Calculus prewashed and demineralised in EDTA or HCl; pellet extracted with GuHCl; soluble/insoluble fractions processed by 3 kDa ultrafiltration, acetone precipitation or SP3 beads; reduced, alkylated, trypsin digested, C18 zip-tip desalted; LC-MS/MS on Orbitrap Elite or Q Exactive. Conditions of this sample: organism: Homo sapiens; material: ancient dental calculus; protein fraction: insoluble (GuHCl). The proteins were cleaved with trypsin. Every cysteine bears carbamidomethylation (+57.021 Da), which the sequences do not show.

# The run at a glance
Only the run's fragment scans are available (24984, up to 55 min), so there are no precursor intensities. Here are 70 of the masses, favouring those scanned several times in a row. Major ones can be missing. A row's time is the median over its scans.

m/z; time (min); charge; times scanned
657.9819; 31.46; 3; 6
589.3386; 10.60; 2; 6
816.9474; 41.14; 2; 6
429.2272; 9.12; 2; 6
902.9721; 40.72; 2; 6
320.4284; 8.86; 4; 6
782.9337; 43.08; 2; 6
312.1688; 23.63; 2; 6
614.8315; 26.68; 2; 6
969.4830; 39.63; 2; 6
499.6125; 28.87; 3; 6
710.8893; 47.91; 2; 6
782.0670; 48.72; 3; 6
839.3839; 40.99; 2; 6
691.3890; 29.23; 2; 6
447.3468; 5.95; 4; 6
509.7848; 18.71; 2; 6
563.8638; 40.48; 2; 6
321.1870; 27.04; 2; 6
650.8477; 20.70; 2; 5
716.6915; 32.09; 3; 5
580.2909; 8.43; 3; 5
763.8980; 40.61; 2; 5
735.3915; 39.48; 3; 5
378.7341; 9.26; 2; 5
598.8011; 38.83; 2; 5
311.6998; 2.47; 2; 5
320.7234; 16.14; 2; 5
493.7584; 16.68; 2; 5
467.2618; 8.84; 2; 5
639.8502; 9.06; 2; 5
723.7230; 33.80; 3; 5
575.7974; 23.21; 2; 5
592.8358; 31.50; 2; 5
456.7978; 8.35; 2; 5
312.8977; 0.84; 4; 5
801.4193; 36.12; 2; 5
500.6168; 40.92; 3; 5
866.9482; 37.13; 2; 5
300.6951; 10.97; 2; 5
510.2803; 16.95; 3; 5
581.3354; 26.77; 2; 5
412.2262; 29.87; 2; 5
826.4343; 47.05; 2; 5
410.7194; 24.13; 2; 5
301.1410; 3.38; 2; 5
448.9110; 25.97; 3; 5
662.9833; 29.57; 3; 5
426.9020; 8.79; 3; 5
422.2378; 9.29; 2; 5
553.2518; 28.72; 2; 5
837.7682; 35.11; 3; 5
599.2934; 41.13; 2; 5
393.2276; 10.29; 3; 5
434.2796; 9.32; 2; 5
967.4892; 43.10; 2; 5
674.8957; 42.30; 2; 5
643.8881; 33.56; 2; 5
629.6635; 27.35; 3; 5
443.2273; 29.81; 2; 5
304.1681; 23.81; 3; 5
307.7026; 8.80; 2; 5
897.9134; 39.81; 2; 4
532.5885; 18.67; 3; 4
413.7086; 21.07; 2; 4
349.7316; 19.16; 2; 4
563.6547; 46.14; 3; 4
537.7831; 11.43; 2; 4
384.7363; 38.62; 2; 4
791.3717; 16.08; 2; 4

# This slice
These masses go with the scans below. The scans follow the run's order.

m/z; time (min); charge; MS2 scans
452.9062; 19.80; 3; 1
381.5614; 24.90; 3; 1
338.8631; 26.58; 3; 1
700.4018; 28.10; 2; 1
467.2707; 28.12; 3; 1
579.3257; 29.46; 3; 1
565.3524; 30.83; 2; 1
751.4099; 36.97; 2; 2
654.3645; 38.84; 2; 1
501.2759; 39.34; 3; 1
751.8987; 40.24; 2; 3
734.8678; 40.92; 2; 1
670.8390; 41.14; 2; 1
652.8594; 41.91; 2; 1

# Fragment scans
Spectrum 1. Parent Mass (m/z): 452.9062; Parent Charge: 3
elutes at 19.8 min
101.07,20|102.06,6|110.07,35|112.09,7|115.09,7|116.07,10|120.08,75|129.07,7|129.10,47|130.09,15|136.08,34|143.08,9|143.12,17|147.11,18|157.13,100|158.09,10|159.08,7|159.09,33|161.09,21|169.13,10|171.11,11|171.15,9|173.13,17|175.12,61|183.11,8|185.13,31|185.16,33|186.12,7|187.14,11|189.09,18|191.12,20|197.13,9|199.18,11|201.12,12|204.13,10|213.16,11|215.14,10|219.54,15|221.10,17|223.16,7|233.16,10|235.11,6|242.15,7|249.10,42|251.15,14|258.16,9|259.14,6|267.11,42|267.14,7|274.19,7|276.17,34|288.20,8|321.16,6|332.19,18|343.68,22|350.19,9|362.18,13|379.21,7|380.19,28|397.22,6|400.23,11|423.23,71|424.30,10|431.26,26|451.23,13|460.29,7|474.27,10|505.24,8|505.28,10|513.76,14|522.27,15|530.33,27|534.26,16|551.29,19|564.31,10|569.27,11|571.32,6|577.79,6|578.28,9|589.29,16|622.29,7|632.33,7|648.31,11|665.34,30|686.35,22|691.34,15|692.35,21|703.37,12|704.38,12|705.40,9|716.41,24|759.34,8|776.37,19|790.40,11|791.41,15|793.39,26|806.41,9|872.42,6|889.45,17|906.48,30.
Fragment annotation: 157.13 -> a2; 120.08 -> immonium F; 423.23 -> y3; 175.12 -> y1; 110.07 -> immonium H; 276.17 -> y2; 185.13 -> b2; 665.34 -> y5; 906.48 -> y7; 380.19 -> int. LEH; 793.39 -> y6; 101.07 -> immonium Q; 776.37 -> y6-NH3; 551.29 -> y4; 889.45 -> y7-NH3; 534.26 -> y4-NH3; 522.27 -> y8++; 513.76 -> y8-NH3++; 362.18 -> int. LEH-H2O; 451.23 -> b4; 648.31 -> y5-NH3; 158.09 -> y1-NH3; 564.31 -> b5; 578.28 -> y9-NH3++; 806.41 -> b7; 258.16 -> y2-H2O; 267.14 -> y4-H2O++; 112.09 -> immonium R-NH3; 379.21 -> int. HLQ; 259.14 -> y2-NH3; 577.79 -> y9-H2O++; 102.06 -> immonium E
Suggested sequence: ALEHLQNQFTR (99%)

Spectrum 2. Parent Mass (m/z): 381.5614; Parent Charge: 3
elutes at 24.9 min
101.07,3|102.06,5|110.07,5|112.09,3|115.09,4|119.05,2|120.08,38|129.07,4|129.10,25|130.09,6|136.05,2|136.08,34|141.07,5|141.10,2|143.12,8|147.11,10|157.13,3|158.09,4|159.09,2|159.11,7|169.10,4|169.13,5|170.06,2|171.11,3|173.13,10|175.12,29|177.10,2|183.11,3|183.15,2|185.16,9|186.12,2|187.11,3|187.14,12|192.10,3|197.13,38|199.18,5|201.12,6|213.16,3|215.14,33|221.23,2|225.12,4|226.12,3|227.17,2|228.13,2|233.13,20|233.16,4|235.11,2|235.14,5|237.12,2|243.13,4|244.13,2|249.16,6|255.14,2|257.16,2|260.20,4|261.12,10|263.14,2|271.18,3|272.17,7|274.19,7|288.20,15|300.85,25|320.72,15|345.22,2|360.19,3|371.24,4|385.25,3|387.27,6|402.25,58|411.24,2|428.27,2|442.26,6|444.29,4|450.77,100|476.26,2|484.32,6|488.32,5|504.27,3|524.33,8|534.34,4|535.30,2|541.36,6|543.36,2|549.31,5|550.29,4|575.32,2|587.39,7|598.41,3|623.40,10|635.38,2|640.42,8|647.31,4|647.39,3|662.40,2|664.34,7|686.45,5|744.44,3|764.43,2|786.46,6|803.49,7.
Fragment annotation: 450.77 -> y7++; 402.25 -> y6++; 136.08 -> immonium Y; 215.14 -> a2; 175.12 -> y1; 300.85 -> y7+++; 233.13 -> int. PY-CO; 320.72 -> y5++; 261.12 -> int. PY; 623.40 -> y5-NH3; 185.16 -> int. VI-CO; 524.33 -> y4-NH3; 640.42 -> y5; 272.17 -> y2; 803.49 -> y6; 786.46 -> y6-NH3; 442.26 -> y7-NH3++; 541.36 -> y4; 102.06 -> a1; 235.14 -> int. YV-CO; 158.09 -> y1-NH3; 243.13 -> b2; 225.12 -> b2-H2O; 213.16 -> int. VI; 271.18 -> y4++; 112.09 -> immonium R-NH3; 360.19 -> int. PYV; 255.14 -> y2-NH3; 411.24 -> y3-NH3; 263.14 -> int. YV; 428.27 -> y3
Suggested sequence: ELPYVIRPR (99%)

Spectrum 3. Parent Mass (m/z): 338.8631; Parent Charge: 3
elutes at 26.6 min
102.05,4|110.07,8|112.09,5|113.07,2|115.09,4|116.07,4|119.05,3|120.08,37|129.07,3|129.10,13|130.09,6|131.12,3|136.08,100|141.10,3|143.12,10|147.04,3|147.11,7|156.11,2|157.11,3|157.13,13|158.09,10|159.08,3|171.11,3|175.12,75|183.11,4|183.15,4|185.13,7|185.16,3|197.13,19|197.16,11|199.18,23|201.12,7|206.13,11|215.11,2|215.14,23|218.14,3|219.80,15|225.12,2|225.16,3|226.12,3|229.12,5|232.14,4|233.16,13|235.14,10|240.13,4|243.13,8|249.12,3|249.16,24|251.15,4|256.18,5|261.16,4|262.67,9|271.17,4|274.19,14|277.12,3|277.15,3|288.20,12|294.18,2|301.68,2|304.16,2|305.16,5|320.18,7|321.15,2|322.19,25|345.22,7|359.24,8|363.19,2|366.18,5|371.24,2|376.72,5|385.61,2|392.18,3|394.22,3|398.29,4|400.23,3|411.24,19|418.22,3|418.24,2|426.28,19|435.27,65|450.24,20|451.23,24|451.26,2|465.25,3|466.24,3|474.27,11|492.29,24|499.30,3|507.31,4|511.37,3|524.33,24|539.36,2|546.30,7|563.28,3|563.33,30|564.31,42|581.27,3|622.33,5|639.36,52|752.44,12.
Fragment annotation: 136.08 -> immonium Y; 175.12 -> y1; 639.36 -> y5; 524.33 -> y4; 411.24 -> y3; 274.19 -> y2; 752.44 -> y6; 206.13 -> y3++; 235.14 -> a2; 158.09 -> y1-NH3; 262.67 -> y4++; 110.07 -> immonium H; 320.18 -> y5++; 112.09 -> immonium R-NH3; 376.72 -> y6++; 256.18 -> y2-H2O; 366.18 -> int. DLH; 622.33 -> y5-NH3; 507.31 -> y4-NH3; 394.22 -> y3-NH3; 157.11 -> y1-H2O; 465.25 -> int. DLHV; 392.18 -> int. YLD
Suggested sequence: VYLDLHVR (99%)

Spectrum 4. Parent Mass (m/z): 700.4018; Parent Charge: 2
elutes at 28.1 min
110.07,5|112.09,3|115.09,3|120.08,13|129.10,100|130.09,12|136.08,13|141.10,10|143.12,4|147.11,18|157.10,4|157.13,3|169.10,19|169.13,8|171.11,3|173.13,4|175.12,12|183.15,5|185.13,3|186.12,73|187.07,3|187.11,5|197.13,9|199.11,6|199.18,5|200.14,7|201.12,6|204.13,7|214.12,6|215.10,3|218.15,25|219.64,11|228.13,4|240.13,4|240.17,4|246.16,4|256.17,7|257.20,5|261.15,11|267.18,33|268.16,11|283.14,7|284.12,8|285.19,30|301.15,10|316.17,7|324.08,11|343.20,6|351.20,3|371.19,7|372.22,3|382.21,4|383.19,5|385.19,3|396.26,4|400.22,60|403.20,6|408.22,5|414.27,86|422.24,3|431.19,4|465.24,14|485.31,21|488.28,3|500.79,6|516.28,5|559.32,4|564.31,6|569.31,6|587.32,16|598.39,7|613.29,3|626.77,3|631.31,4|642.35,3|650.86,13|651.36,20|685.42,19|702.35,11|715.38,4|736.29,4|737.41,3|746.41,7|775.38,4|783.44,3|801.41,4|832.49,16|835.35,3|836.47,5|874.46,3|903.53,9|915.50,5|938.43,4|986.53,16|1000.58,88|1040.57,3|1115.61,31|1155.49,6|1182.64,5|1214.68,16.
Fragment annotation: 129.10 -> y1-H2O; 1000.58 -> y10; 414.27 -> y4; 186.12 -> b2; 400.22 -> b4; 267.18 -> b3-H2O; 1115.61 -> y11; 285.19 -> b3; 218.15 -> y2; 485.31 -> y5; 685.42 -> y7; 169.10 -> b2-NH3; 147.11 -> y1; 1214.68 -> y12; 587.32 -> int. PAFSLA; 832.49 -> y8; 986.53 -> b10; 120.08 -> immonium F; 130.09 -> y1-NH3; 268.16 -> b3-NH3; 903.53 -> y9; 197.13 -> int. PV; 169.13 -> int. PV-CO; 284.12 -> int. DPA; 200.14 -> y2-H2O; 316.17 -> int. PAF; 598.39 -> y6; 343.20 -> int. KVD; 403.20 -> int. PAFS; 500.79 -> y10++; 201.12 -> y2-NH3; 915.50 -> b9; 516.28 -> int. PAFSL; 383.19 -> b4-NH3; 257.20 -> a3; 1182.64 -> b12; 187.11 -> int. VD-CO; 431.19 -> int. DPAF; 715.38 -> b7; 143.12 -> int. VA-CO; 382.21 -> b4-H2O; 396.26 -> y4-H2O; 171.11 -> int. VA; 185.13 -> int. LA; 157.13 -> int. LA-CO; 215.10 -> int. VD; 372.22 -> a4
Suggested sequence: GKVDPAFSLAPVAK (99%)

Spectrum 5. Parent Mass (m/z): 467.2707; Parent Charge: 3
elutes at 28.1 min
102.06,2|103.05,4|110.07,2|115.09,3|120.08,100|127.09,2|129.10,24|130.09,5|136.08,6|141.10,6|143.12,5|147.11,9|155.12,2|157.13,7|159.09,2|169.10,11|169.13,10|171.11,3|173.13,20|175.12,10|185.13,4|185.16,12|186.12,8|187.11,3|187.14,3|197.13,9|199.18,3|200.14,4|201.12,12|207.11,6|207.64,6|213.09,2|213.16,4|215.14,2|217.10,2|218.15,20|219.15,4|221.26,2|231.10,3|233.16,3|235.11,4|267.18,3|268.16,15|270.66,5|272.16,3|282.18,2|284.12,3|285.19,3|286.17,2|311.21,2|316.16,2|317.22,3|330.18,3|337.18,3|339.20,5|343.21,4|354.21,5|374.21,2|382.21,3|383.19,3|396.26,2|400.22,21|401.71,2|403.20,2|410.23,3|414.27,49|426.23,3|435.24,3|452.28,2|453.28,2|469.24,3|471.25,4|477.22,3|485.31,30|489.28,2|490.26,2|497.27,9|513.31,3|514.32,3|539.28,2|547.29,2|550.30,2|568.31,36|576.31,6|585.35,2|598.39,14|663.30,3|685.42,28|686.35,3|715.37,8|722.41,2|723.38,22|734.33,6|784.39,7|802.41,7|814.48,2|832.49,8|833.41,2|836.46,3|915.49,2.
Same neutral mass as scan 4, in a different charge state and at about the same time. The peaks in common include scan 4's b9, y1, y2, y4, y5, y6, y7 and y8.
Fragment annotation: 120.08 -> immonium F; 414.27 -> y4; 568.31 -> b6; 485.31 -> y5; 685.42 -> y7; 129.10 -> y1-H2O; 400.22 -> b4; 218.15 -> y2; 268.16 -> b3-NH3; 598.39 -> y6; 201.12 -> y2-NH3; 169.10 -> b2-NH3; 169.13 -> int. PV-CO; 197.13 -> int. PV; 497.27 -> b5; 147.11 -> y1; 715.37 -> b7; 832.49 -> y8; 186.12 -> b2; 784.39 -> b8-H2O; 157.13 -> int. LA-CO; 802.41 -> b8; 207.64 -> y4++; 207.11 -> int. FS-CO; 339.20 -> int. APVA; 130.09 -> y1-NH3; 143.12 -> int. VA-CO; 200.14 -> y2-H2O; 235.11 -> int. FS; 185.13 -> int. LA; 317.22 -> y3; 171.11 -> int. VA; 272.16 -> int. SLA; 382.21 -> b4-H2O; 285.19 -> b3; 284.12 -> int. DPA; 383.19 -> b4-NH3; 267.18 -> b3-H2O; 814.48 -> y8-H2O; 217.10 -> int. FS-H2O; 396.26 -> y4-H2O; 550.30 -> b6-H2O; 316.16 -> int. PAF; 213.09 -> int. DP; 915.49 -> b9; 401.71 -> b8++; 282.18 -> int. LAP; 403.20 -> int. PAFS
Suggested sequence: GKVDPAFSLAPVAK (99%)

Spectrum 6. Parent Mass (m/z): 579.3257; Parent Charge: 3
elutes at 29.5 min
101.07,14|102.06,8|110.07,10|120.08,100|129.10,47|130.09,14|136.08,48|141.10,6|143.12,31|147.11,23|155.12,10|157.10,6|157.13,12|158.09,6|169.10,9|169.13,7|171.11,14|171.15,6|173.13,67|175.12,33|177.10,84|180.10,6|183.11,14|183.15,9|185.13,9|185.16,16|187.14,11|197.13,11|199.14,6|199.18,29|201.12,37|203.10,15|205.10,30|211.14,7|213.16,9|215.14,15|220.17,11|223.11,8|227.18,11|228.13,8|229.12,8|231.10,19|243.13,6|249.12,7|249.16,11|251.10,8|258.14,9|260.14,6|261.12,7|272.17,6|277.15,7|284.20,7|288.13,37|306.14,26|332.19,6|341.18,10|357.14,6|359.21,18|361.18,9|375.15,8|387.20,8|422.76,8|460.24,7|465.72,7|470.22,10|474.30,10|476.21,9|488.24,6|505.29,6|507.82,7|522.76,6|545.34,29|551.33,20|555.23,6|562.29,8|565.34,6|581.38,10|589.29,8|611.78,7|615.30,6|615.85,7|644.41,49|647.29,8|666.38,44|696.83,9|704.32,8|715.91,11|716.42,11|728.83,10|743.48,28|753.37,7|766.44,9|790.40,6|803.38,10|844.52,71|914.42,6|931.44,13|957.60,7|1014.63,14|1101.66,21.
Fragment annotation: 120.08 -> immonium F; 177.10 -> a2; 844.52 -> y8; 173.13 -> int. TV-CO; 644.41 -> y6; 129.10 -> y1-H2O; 666.38 -> y13++; 201.12 -> int. TV; 288.13 -> b3-H2O; 143.12 -> int. GI-CO; 205.10 -> b2; 545.34 -> y5; 743.48 -> y7; 306.14 -> b3; 147.11 -> y1; 1101.66 -> y11; 551.33 -> y11++; 231.10 -> int. TE; 203.10 -> int. TE-CO; 215.14 -> int. IT; 183.11 -> int. TV-H2O; 1014.63 -> y10; 130.09 -> y1-NH3; 101.07 -> immonium Q; 171.11 -> int. GI; 187.14 -> int. IT-CO; 716.42 -> y14++ iso1; 197.13 -> int. IT-H2O; 715.91 -> y14++; 474.30 -> y4; 258.14 -> y2-NH3; 766.44 -> y15++; 422.76 -> y8++; 102.06 -> immonium E; 387.20 -> b4-H2O; 375.15 -> int. TESG; 249.12 -> int. FT; 957.60 -> y9; 615.85 -> y12++; 507.82 -> y10++; 199.14 -> int. VV; 171.15 -> int. VV-CO; 332.19 -> y3
Suggested sequence: GFTVTESGITVVAK[Methyl]GQK (90%)

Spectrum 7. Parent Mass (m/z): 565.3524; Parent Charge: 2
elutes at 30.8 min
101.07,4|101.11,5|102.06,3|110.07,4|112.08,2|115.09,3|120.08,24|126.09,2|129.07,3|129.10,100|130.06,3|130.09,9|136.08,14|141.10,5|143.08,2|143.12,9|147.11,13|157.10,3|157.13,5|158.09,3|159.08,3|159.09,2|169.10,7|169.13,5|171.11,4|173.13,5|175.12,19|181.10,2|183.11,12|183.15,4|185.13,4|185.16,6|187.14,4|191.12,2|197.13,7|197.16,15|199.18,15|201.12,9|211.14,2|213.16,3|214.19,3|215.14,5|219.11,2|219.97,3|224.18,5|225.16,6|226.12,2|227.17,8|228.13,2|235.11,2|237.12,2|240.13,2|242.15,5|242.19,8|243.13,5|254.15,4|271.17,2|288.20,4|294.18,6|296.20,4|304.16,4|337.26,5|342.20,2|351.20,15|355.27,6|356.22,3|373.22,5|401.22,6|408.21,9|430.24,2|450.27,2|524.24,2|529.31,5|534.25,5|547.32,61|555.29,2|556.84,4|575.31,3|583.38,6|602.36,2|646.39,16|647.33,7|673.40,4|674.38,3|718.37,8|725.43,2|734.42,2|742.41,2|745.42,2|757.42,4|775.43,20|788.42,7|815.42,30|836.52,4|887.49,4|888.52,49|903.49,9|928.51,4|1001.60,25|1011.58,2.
Fragment annotation: 129.10 -> y1-H2O; 547.32 -> y5; 888.52 -> y8; 1001.60 -> y9; 120.08 -> immonium F; 775.43 -> y7; 646.39 -> y6; 351.20 -> y3; 147.11 -> y1; 130.09 -> y1-NH3; 242.19 -> b2; 225.16 -> b2-NH3; 583.38 -> b5; 401.22 -> int. PVGF; 294.18 -> y2; 355.27 -> b3; 224.18 -> b2-H2O; 101.11 -> a1; 337.26 -> b3-H2O; 556.84 -> parent-NH3++; 836.52 -> b8; 296.20 -> int. VPV; 254.15 -> int. PVG; 757.42 -> y7-H2O; 356.22 -> int. LIE; 102.06 -> immonium E; 214.19 -> a2; 342.20 -> int. IEV; 450.27 -> y4
Suggested sequence: KLIEVPVGFK (99%)

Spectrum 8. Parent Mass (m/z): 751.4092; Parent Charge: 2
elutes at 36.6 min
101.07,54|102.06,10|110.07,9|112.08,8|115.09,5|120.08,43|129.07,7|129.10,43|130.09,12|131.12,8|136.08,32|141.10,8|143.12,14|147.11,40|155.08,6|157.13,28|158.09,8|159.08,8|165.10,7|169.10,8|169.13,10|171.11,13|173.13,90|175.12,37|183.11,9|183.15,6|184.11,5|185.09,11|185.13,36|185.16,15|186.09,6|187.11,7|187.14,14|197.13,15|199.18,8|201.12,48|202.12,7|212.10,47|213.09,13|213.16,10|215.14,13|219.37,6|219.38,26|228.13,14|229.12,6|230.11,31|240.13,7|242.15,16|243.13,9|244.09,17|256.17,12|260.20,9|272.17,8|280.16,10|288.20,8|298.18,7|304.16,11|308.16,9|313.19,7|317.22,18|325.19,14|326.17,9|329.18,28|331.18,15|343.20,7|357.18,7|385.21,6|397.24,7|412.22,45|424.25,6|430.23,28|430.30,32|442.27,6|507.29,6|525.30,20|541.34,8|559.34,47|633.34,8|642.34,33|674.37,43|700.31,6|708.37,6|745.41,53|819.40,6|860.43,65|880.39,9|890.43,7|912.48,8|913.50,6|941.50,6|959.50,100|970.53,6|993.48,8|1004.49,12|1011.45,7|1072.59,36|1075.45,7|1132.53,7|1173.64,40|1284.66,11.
Fragment annotation: 959.50 -> y9; 173.13 -> a2; 860.43 -> y8; 101.07 -> immonium Q; 745.41 -> y7; 201.12 -> b2; 559.34 -> y5; 212.10 -> int. QT-H2O; 412.22 -> b4-H2O; 674.37 -> y6; 129.10 -> y1-H2O; 1173.64 -> y11; 147.11 -> y1; 1072.59 -> y10; 642.34 -> y12-H2O++; 430.30 -> y4; 230.11 -> int. QT; 430.23 -> b4; 329.18 -> b3; 525.30 -> b5-H2O; 317.22 -> y3; 197.13 -> int. TI-H2O; 185.16 -> int. IV-CO; 325.19 -> int. QTI-H2O; 228.13 -> int. VQ; 143.12 -> int. LG-CO; 187.14 -> int. TI-CO; 215.14 -> int. TI; 171.11 -> int. LG; 130.09 -> y1-NH3; 1284.66 -> y12-NH3; 102.06 -> immonium E; 213.16 -> int. IV; 260.20 -> y2; 243.13 -> int. EL; 183.11 -> b2-H2O; 541.34 -> y5-H2O; 343.20 -> int. QTI; 202.12 -> int. QT-CO; 941.50 -> y9-H2O; 442.27 -> int. VQTI
Suggested sequence: TVQTIVDADELGIK (99%)

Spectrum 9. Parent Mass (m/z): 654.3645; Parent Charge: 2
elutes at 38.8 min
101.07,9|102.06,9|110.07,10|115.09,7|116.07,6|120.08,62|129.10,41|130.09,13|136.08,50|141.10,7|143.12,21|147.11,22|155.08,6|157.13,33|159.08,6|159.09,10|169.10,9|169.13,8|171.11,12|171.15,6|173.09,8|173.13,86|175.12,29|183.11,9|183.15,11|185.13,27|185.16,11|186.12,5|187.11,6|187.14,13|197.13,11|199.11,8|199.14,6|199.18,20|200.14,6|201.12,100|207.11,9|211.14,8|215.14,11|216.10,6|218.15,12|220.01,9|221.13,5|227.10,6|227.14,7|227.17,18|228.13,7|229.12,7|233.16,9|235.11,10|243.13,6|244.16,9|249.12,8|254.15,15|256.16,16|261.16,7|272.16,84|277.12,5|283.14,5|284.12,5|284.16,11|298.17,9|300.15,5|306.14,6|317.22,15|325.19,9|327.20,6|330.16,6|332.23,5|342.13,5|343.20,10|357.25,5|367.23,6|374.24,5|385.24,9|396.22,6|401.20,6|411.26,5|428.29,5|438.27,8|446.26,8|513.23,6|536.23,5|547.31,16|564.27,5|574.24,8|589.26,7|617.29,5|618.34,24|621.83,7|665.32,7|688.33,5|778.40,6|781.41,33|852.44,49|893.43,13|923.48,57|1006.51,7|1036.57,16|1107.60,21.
Fragment annotation: 201.12 -> b2; 173.13 -> a2; 272.16 -> b3; 923.48 -> y9; 136.08 -> immonium Y; 852.44 -> y8; 129.10 -> y1-H2O; 157.13 -> int. LA-CO; 781.41 -> y7; 185.13 -> int. LA; 618.34 -> y6; 147.11 -> y1; 1107.60 -> y11; 143.12 -> int. VA-CO; 1036.57 -> y10; 256.16 -> int. ALA; 547.31 -> y5; 317.22 -> y3; 254.15 -> b3-H2O; 130.09 -> y1-NH3; 171.11 -> int. VA; 218.15 -> y2; 235.11 -> int. AY; 385.24 -> b4; 102.06 -> immonium E; 183.11 -> b2-H2O; 244.16 -> a3; 207.11 -> int. AY-CO; 446.26 -> y4; 173.09 -> int. AT; 438.27 -> b5-H2O; 229.12 -> int. EV; 327.20 -> int. ALAA; 367.23 -> b4-H2O; 155.08 -> int. AT-H2O; 200.14 -> y2-H2O; 401.20 -> int. ATEV; 306.14 -> int. AAY; 330.16 -> int. TEV; 357.25 -> a4; 300.15 -> int. EVA
Suggested sequence: SLALAAYATEVAK (99%)

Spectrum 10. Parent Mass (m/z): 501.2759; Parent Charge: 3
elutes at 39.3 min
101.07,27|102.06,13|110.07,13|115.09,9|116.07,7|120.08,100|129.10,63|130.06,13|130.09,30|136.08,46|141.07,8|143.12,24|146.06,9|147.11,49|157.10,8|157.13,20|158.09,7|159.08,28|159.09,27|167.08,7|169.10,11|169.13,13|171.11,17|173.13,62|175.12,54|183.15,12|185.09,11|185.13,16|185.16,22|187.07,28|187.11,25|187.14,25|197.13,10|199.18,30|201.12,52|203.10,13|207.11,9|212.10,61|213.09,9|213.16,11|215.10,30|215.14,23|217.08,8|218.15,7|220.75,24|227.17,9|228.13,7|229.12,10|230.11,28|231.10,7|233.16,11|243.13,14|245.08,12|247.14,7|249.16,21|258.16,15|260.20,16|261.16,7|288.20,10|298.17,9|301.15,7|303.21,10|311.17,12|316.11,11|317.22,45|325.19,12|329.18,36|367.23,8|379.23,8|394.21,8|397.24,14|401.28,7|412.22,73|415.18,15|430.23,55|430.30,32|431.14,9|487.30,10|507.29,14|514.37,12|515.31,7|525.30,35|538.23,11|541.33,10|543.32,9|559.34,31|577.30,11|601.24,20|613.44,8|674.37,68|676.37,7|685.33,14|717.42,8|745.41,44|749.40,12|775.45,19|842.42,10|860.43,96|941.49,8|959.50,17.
The same neutral mass as scan 8, at another charge, but 3 min later. Shared peaks include that scan's y2, y3, y4, y5, y6, y7, y8 and y9.
Fragment annotation: 860.43 -> y8; 412.22 -> b4-H2O; 674.37 -> y6; 129.10 -> y1-H2O; 173.13 -> a2; 430.23 -> b4; 201.12 -> b2; 147.11 -> y1; 317.22 -> y3; 745.41 -> y7; 329.18 -> b3; 525.30 -> b5-H2O; 430.30 -> y4; 559.34 -> y5; 130.09 -> y1-NH3; 101.07 -> immonium Q; 959.50 -> y9; 260.20 -> y2; 415.18 -> int. DELG; 102.06 -> immonium E; 311.17 -> b3-H2O; 316.11 -> int. ADE; 541.33 -> y5-H2O; 842.42 -> y8-H2O; 543.32 -> b5; 431.14 -> int. DADE; 941.49 -> y9-H2O; 515.31 -> a5
Suggested sequence: TVQTIVDADELGIK (99%)

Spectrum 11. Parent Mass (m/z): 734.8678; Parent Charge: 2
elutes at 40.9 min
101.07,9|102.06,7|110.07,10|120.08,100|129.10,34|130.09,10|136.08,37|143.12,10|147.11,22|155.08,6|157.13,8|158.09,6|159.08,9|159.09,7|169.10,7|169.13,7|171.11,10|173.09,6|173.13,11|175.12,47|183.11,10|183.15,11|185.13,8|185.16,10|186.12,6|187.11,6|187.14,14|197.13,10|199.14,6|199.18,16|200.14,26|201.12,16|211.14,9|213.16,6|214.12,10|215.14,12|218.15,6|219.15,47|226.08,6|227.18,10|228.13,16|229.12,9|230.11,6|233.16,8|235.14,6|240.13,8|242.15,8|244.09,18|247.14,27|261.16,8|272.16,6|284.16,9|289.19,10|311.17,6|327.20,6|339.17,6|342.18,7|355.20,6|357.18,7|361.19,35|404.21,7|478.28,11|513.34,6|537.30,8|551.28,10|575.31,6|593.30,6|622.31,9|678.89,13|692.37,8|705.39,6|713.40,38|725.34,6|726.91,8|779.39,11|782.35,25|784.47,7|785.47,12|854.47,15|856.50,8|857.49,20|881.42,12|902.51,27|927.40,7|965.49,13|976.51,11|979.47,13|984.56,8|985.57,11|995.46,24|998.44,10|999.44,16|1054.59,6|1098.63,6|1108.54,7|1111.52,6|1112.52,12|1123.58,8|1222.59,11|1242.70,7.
Fragment annotation: 120.08 -> immonium F; 219.15 -> a2; 361.19 -> b3; 129.10 -> y1-H2O; 247.14 -> b2; 200.14 -> y2-H2O; 782.35 -> y7; 995.46 -> y9; 147.11 -> y1; 201.12 -> y2-NH3; 881.42 -> y8; 1222.59 -> y11; 551.28 -> y5; 289.19 -> y3; 130.09 -> y1-NH3; 622.31 -> y6; 342.18 -> int. NIN; 404.21 -> y4; 1108.54 -> y10; 327.20 -> int. VNI; 272.16 -> y3-NH3; 218.15 -> y2
Suggested sequence: FVNINVCAFDAAK (99%)

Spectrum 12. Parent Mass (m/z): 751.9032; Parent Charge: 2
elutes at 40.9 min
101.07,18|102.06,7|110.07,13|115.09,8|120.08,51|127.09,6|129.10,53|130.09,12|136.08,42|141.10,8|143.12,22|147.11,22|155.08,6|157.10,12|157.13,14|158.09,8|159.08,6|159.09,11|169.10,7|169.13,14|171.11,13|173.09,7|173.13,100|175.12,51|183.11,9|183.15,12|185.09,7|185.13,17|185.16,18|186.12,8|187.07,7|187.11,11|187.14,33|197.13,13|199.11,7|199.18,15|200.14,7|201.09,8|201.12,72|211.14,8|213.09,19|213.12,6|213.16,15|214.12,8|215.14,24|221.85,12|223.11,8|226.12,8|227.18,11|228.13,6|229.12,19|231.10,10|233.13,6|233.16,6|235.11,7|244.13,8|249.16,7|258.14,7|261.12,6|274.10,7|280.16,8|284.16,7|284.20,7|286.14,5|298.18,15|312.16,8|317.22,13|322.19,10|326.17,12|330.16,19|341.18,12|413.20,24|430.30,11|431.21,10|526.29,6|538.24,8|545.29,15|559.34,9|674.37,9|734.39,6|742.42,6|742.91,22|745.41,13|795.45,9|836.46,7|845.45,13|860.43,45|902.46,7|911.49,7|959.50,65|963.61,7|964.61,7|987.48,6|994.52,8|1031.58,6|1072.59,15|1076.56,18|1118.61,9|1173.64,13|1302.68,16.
Against scan 10, this peptide measures about 0.99 Da heavier. Recurring here: scan 10's y1, y3, y4, y5, y6, y7, y8 and y9. Moved by the same mass: that scan's b3 to 330.16, b4 to 431.21.
Fragment annotation: 173.13 -> a2; 201.12 -> b2; 959.50 -> y9; 129.10 -> y1-H2O; 860.43 -> y8; 413.20 -> b4-H2O; 147.11 -> y1; 330.16 -> b3; 1302.68 -> y12; 1072.59 -> y10; 745.41 -> y7; 1173.64 -> y11; 317.22 -> y3; 130.09 -> y1-NH3; 430.30 -> y4; 431.21 -> b4; 559.34 -> y5; 183.11 -> b2-H2O; 674.37 -> y6; 312.16 -> b3-H2O; 102.06 -> immonium E; 284.20 -> int. LGI; 526.29 -> b5-H2O; 286.14 -> int. VDA
Suggested sequence: TVQ[Deamidated]TIVDADELGIK (99%)

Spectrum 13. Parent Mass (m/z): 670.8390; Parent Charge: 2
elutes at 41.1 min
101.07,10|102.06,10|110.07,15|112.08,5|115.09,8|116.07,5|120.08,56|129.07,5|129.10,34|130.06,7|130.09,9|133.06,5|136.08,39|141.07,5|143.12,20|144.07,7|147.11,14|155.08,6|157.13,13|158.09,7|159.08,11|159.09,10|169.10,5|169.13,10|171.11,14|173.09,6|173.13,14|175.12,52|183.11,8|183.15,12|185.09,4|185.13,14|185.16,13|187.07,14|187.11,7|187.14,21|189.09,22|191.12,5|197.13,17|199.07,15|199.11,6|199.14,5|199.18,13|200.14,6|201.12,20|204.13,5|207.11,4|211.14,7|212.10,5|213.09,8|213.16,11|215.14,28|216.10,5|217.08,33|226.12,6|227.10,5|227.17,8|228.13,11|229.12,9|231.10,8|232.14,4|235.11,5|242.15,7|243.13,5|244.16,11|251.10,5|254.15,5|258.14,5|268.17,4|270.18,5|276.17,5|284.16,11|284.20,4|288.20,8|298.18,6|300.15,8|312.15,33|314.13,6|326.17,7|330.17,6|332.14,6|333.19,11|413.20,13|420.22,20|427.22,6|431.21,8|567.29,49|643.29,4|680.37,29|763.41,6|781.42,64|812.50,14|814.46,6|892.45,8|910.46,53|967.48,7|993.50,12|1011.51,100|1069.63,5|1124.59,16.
Fragment annotation: 1011.51 -> y9; 781.42 -> y7; 120.08 -> immonium F; 910.46 -> y8; 175.12 -> y1; 567.29 -> y5; 217.08 -> b2; 312.15 -> b3-H2O; 680.37 -> y6; 215.14 -> int. TI; 189.09 -> a2; 187.14 -> int. TI-CO; 420.22 -> y4; 197.13 -> int. TI-H2O; 1124.59 -> y10; 199.07 -> b2-H2O; 413.20 -> b4-H2O; 993.50 -> y9-H2O; 333.19 -> y3; 159.08 -> int. GT; 102.06 -> immonium E; 231.10 -> int. TE; 431.21 -> b4; 213.09 -> int. TE-H2O; 892.45 -> y8-H2O; 158.09 -> y1-NH3; 314.13 -> int. TET-H2O; 332.14 -> int. TET; 763.41 -> y7-H2O; 330.17 -> b3; 235.11 -> int. FS; 276.17 -> y2; 141.07 -> int. GT-H2O; 643.29 -> b6-H2O; 207.11 -> int. FS-CO
Suggested sequence: DTITETIFSGTR (99%)

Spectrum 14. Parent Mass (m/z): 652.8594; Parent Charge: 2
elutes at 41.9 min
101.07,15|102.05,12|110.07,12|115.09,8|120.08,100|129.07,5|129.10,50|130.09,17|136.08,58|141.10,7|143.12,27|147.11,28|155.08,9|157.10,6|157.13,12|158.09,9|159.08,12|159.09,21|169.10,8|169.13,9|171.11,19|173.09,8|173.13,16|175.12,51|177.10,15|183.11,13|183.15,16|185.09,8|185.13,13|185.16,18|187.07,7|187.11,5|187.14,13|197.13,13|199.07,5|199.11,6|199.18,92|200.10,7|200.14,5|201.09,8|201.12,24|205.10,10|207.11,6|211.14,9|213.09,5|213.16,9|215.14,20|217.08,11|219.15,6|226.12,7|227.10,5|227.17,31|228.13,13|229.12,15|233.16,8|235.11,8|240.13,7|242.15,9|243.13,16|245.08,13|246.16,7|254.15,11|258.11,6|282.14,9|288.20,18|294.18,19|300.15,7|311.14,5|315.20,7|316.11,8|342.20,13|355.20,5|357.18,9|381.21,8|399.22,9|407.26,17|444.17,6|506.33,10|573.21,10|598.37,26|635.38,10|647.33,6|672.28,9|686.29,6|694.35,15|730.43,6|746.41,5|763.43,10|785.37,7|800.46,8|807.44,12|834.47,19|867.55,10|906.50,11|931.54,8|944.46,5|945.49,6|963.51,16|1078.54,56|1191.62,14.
Fragment annotation: 120.08 -> immonium F; 199.18 -> a2; 1078.54 -> y9; 129.10 -> y1-H2O; 227.17 -> b2; 147.11 -> y1; 294.18 -> y2; 834.47 -> y7; 130.09 -> y1-NH3; 407.26 -> y3; 963.51 -> y8; 101.07 -> immonium Q; 1191.62 -> y10; 342.20 -> b3; 102.05 -> immonium E; 506.33 -> y4; 635.38 -> y5; 763.43 -> y6; 357.18 -> int. QEV; 316.11 -> int. DQ[Deamidated]A; 945.49 -> y8-H2O; 444.17 -> int. DQ[Deamidated]AQ; 746.41 -> y6-NH3
Suggested sequence: ILDQ[Deamidated]AQEVLFK (99%)

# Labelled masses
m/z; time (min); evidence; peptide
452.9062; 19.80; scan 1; ALEHLQNQFTR
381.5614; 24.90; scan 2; ELPYVIRPR
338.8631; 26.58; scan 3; VYLDLHVR
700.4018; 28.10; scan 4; GKVDPAFSLAPVAK
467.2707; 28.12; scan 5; GKVDPAFSLAPVAK
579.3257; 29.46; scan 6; GFTVTESGITVVAK[Methyl]GQK
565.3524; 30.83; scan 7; KLIEVPVGFK
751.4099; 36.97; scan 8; TVQTIVDADELGIK
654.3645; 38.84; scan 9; SLALAAYATEVAK
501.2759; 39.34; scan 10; TVQTIVDADELGIK
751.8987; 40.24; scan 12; TVQ[Deamidated]TIVDADELGIK
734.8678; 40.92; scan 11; FVNINVCAFDAAK
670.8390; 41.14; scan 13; DTITETIFSGTR
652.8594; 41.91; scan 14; ILDQ[Deamidated]AQEVLFK